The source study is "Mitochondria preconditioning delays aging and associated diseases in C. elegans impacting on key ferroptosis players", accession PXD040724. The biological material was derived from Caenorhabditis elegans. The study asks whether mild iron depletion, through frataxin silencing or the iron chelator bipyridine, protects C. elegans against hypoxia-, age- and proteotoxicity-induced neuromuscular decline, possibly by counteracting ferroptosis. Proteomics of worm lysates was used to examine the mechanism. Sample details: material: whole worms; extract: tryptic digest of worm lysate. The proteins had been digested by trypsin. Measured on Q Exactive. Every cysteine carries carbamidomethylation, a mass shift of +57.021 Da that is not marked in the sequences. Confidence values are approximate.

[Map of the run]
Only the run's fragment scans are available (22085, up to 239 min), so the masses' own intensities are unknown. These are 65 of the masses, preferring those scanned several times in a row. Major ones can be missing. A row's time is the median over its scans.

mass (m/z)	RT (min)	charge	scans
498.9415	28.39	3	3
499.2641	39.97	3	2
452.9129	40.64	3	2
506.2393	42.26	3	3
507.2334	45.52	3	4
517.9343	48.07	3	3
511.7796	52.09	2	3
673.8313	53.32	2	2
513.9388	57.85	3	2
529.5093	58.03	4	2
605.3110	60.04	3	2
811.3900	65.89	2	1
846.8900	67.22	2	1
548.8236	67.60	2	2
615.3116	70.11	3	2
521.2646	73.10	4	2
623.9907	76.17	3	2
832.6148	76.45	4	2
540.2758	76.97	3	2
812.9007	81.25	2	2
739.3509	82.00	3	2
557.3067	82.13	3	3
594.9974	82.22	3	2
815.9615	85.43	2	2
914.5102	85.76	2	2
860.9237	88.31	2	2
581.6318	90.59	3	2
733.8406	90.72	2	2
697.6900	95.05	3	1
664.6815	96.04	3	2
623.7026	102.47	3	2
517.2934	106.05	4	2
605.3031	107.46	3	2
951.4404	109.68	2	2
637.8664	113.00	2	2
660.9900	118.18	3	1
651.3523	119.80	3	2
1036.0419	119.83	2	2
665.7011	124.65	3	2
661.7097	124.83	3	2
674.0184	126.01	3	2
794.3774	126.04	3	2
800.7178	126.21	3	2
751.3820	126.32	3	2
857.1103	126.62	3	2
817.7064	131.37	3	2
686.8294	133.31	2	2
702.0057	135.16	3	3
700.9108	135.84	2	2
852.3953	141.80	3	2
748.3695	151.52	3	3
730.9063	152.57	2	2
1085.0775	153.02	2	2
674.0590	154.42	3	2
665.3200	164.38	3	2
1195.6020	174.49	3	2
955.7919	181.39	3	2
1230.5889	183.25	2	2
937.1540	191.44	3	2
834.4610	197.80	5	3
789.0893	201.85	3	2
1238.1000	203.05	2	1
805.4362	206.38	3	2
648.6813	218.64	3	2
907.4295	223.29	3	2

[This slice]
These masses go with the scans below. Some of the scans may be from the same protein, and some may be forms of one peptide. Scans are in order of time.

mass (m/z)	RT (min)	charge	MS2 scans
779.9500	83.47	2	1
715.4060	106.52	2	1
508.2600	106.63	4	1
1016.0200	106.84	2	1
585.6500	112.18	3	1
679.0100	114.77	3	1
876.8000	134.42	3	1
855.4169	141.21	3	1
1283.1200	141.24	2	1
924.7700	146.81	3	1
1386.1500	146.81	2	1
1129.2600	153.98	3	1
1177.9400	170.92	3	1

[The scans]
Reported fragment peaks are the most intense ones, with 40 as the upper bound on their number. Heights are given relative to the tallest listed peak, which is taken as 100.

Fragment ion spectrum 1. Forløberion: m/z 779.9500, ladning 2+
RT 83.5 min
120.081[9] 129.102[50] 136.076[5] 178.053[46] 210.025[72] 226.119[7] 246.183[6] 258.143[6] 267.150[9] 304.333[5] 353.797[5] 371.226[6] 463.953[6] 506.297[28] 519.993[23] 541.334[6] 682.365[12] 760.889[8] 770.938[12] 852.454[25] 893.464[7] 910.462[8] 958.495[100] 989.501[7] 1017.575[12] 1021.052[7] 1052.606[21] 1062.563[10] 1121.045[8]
What each peak is:
mz,ion
129.10,y1-H2O+
136.08,immonium Y
246.18,y2+
506.30,y4+
541.33,b5+
770.94,p-NH3++
1017.58,y9+
1052.61,b10+
Call: KAVELGLNVQPYVK with an M+1 precursor, 60% or another sequence or form, 40%
From: Cytoplasmic aconitate hydratase (aco-1, Q23500), if the peptide is right

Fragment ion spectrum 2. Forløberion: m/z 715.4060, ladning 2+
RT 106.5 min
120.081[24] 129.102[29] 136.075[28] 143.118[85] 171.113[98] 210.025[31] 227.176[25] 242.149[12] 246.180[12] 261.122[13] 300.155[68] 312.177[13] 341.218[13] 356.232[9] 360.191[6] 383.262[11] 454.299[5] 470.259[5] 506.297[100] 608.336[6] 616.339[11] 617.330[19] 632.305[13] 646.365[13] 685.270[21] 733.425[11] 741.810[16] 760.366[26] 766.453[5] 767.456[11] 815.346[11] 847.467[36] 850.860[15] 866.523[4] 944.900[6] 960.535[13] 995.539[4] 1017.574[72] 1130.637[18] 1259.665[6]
What each peak is:
mz,ion
129.10,y1-H2O+
136.08,immonium Y
143.12,a2+
171.11,b2+
246.18,y2+
261.12,int(PY)
300.16,b3+
360.19,int(PYV)
470.26,b5+
506.30,y4+
617.33,y5-NH3+
733.43,y6+
847.47,y7+
1017.57,y9+
Call: AVELGLNVQPYVK, 99%
From: Cytoplasmic aconitate hydratase (aco-1, Q23500)

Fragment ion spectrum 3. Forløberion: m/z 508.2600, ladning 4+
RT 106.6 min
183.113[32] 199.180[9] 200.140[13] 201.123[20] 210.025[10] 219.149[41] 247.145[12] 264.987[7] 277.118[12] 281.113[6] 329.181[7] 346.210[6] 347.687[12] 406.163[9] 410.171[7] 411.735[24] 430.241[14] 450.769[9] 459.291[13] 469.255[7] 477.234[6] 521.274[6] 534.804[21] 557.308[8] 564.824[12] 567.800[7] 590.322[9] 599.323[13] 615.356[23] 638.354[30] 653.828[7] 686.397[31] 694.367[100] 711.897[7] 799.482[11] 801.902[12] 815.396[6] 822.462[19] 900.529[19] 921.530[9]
What each peak is:
mz,ion
200.14,int(AK)
201.12,a2+
219.15,int(FV-CO)
247.15,int(FV)
277.12,int(FE)
347.69,y5++
406.16,int(FEE)
411.74,y6++
469.26,y3+
534.80,y8++
557.31,b5-H2O+
590.32,y9-H2O++
599.32,y9++
694.37,y5+
801.90,y12++
815.40,b7-H2O+
822.46,y6+
921.53,y7+
Call: EVAKFEEEFVKPQFFR, 90%
From: Cytoplasmic aconitate hydratase (aco-1, Q23500)

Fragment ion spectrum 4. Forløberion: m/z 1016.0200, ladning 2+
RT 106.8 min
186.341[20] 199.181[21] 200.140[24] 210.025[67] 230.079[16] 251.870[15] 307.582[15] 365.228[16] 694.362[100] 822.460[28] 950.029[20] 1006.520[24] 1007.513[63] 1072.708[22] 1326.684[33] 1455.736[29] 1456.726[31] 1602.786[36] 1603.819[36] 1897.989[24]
What each peak is:
mz,ion
694.36,y5+
822.46,y6+
1006.52,p-H2O++
1326.68,y10+
1455.74,y11+
1602.79,y12+
Call: EVAKFEEEFVKPQFFR with an M+1 precursor, 90%
From: Cytoplasmic aconitate hydratase (aco-1, Q23500)

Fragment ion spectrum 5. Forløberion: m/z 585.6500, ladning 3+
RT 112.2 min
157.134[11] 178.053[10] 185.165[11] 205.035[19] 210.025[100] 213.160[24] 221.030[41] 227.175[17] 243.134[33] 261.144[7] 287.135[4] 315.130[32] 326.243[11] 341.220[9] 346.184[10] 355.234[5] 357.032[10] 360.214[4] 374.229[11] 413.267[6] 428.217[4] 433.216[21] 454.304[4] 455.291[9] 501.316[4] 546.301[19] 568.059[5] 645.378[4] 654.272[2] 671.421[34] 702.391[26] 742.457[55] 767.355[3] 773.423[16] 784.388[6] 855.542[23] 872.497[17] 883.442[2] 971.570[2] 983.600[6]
What each peak is:
mz,ion
157.13,a2+
341.22,int(AGVL)
346.18,y3+
433.22,y4+
546.30,y5+
654.27,b6-NH3+
702.39,y7+
767.36,b7-NH3+
773.42,y8+
784.39,b7+
872.50,y9+
971.57,y10+
Call: AIEENNLVVAGVLSGNR, 99%
From: Cytoplasmic aconitate hydratase (aco-1, Q23500)

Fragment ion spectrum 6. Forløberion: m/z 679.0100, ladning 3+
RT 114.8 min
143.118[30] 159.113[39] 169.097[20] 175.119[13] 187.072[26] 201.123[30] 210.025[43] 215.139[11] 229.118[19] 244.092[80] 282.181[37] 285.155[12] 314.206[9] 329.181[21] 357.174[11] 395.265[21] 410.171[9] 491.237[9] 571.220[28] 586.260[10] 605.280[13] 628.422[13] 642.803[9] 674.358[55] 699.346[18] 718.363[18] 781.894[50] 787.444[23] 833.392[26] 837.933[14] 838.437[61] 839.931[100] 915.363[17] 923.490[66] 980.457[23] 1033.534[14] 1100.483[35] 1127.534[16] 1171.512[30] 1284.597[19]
What each peak is:
mz,ion
175.12,y1+
187.07,b2+
244.09,b3+
282.18,int(IPA)
329.18,a4+
357.17,b4+
395.27,int(IPAI)
586.26,y11++
642.80,y12++
699.35,y13++
839.93,y16++
915.36,y8+
1100.48,y10+
1171.51,y11+
1284.60,y12+
Call: DAGIPAIILAGKEYGCGSSR, 90%
From: Cytoplasmic aconitate hydratase (aco-1, Q23500)

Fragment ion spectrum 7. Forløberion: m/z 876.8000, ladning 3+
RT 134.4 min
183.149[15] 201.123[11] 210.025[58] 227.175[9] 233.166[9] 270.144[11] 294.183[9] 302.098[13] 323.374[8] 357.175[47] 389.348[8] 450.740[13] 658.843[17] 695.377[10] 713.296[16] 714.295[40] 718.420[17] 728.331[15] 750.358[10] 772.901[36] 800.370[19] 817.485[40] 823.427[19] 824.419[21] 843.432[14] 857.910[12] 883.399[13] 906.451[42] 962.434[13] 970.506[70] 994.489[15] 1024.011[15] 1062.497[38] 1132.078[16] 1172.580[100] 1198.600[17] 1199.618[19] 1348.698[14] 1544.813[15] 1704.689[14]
What each peak is:
mz,ion
658.84,b13++
718.42,b7+
772.90,b15++
817.49,b8+
823.43,y7+
843.43,y23+++
970.51,y8+
1024.01,y18++
1198.60,y10+
1544.81,b15+
Call: VGPITLHVPSGEELDIFDAAQKYK with an M+1 precursor, 90%
From: Cytoplasmic aconitate hydratase (aco-1, Q23500)

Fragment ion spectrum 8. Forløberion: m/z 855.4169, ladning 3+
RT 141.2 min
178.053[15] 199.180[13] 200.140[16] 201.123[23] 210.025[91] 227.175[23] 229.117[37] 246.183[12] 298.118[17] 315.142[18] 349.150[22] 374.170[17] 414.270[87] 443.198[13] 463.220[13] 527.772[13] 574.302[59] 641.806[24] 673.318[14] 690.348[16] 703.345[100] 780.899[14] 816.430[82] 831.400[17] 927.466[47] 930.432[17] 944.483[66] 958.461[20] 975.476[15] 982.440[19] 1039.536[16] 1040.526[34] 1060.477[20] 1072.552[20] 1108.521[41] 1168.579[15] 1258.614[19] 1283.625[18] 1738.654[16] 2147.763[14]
What each peak is:
mz,ion
201.12,a2+
229.12,b2+
246.18,y2+
349.15,int(YAN)
374.17,b3-H2O+
414.27,y4+
463.22,b4+
527.77,y9-H2O++
574.30,y5+
673.32,b6-NH3+
690.35,b6+
703.35,y6+
816.43,y7+
927.47,y8-NH3+
944.48,y8+
1072.55,y9+
1168.58,y20++
1258.61,y10+
Call: EVYANIELGSTEWQQLECPAVK, 99%
From: Cytoplasmic aconitate hydratase (aco-1, Q23500)

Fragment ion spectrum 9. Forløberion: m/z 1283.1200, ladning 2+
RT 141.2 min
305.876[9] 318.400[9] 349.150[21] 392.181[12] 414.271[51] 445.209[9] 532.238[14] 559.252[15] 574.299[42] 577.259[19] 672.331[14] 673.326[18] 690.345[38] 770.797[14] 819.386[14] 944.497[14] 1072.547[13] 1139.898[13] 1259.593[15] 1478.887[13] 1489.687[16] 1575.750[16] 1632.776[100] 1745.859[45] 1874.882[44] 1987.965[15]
What each peak is:
mz,ion
349.15,int(YAN)
392.18,b3+
414.27,y4+
445.21,b4-H2O+
559.25,b5-H2O+
574.30,y5+
577.26,b5+
672.33,b6-H2O+
673.33,b6-NH3+
690.35,b6+
819.39,b7+
944.50,y8+
1072.55,y9+
1575.75,y13+
1632.78,y14+
1745.86,y15+
1874.88,y16+
1987.97,y17+
Call: EVYANIELGSTEWQQLECPAVK with an M+1 precursor, 90%
From: Cytoplasmic aconitate hydratase (aco-1, Q23500)

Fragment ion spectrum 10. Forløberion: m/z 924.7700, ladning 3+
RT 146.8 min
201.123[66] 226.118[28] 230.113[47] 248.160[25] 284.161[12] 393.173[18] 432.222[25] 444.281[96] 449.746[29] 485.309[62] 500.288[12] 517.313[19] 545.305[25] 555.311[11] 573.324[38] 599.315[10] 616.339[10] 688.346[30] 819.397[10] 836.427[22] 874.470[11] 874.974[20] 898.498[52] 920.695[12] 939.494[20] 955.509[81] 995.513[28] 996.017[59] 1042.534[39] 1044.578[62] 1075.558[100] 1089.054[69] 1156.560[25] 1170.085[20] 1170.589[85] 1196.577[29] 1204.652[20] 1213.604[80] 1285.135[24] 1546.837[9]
What each peak is:
mz,ion
201.12,int(VT)
248.16,y2+
432.22,b4+
444.28,y4+
449.75,y8++
517.31,a5+
545.31,b5+
555.31,y5-H2O+
573.32,y5+
599.32,b6-NH3+
616.34,b6+
688.35,y6+
819.40,b8-NH3+
836.43,b8+
898.50,y8+
955.51,y9+
1042.53,y10+
1196.58,y12-NH3+
1213.60,y12+
Call: IGFNIAGYGCMTCIGNSGPLDEPVTK with an M+1 precursor, 90%
From: Cytoplasmic aconitate hydratase (aco-1, Q23500)

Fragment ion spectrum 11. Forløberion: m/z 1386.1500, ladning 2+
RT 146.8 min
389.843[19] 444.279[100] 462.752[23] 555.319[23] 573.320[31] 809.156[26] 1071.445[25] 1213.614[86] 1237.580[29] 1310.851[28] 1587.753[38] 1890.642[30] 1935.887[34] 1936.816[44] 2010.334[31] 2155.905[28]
What each peak is:
mz,ion
444.28,y4+
555.32,y5-H2O+
573.32,y5+
1213.61,y12+
1587.75,y15+
1935.89,y18+
2155.91,y20+
Call: IGFNIAGYGCMTCIGNSGPLDEPVTK, 60% or another sequence or form, 40%
From: Cytoplasmic aconitate hydratase (aco-1, Q23500), if the peptide is right

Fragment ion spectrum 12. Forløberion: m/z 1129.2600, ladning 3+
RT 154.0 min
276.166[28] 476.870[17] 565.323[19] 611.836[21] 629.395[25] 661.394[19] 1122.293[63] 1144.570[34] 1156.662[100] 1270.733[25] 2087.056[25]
What each peak is:
mz,ion
629.40,y7+
1156.66,y12+
1270.73,y13+
Call: TAELTHGSVVIAAITSCTNTSNPSVMLAAGLVAK with an M+1 precursor, 50% or TAELTHGSVVIAAITSCTN[Deamidated]TSNPSVMLAAGLVAK, 5% or another sequence or form, 45%
From: Cytoplasmic aconitate hydratase (aco-1, Q23500), if the peptide is right

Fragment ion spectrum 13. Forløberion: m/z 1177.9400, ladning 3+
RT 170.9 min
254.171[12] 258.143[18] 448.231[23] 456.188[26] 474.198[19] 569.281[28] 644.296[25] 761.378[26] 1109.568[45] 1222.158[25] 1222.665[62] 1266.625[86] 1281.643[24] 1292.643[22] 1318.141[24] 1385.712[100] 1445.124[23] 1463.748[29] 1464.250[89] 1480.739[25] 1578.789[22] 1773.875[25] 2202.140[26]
What each peak is:
mz,ion
258.14,int(SIG)
448.23,y3+
474.20,b4-H2O+
644.30,b6-H2O+
761.38,b7+
1222.16,y22++
1222.67,y22++ 13C
1266.63,y11+
1385.71,y25++
1463.75,y27++
1464.25,y27++ 13C
1578.79,y14+
2202.14,y20+
Call: EQFSIGVPDDLKPGQLIDVNVSNGSVFQVICR with an M+1 precursor, 60% or another sequence or form, 40%
From: Cytoplasmic aconitate hydratase (aco-1, Q23500), if the peptide is right

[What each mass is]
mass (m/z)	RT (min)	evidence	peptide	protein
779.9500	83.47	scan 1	KAVELGLNVQPYVK with an M+1 precursor (uncertain)	aco-1, if the peptide is right
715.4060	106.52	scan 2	AVELGLNVQPYVK	aco-1
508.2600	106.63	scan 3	EVAKFEEEFVKPQFFR	aco-1
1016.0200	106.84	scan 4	EVAKFEEEFVKPQFFR with an M+1 precursor	aco-1
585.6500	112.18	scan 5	AIEENNLVVAGVLSGNR	aco-1
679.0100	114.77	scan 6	DAGIPAIILAGKEYGCGSSR	aco-1
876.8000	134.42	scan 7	VGPITLHVPSGEELDIFDAAQKYK with an M+1 precursor	aco-1
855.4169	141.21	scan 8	EVYANIELGSTEWQQLECPAVK	aco-1
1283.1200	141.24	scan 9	EVYANIELGSTEWQQLECPAVK with an M+1 precursor	aco-1
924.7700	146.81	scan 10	IGFNIAGYGCMTCIGNSGPLDEPVTK with an M+1 precursor	aco-1
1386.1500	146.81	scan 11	IGFNIAGYGCMTCIGNSGPLDEPVTK (uncertain)	aco-1, if the peptide is right
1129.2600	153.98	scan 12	TAELTHGSVVIAAITSCTNTSNPSVMLAAGLVAK with an M+1 precursor (uncertain)	aco-1, if the peptide is right
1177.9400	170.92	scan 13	EQFSIGVPDDLKPGQLIDVNVSNGSVFQVICR with an M+1 precursor (uncertain)	aco-1, if the peptide is right

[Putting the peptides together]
- Scans 2, 3, 4, 5, 6, 7, 8, 9 and 10: 7 peptides of Cytoplasmic aconitate hydratase (aco-1, Q23500). These scans cover residues 455-467, 493-535, 593-630 and 735-778 of its 887 residues. Scans 1, 11, 12 and 13 may belong here too.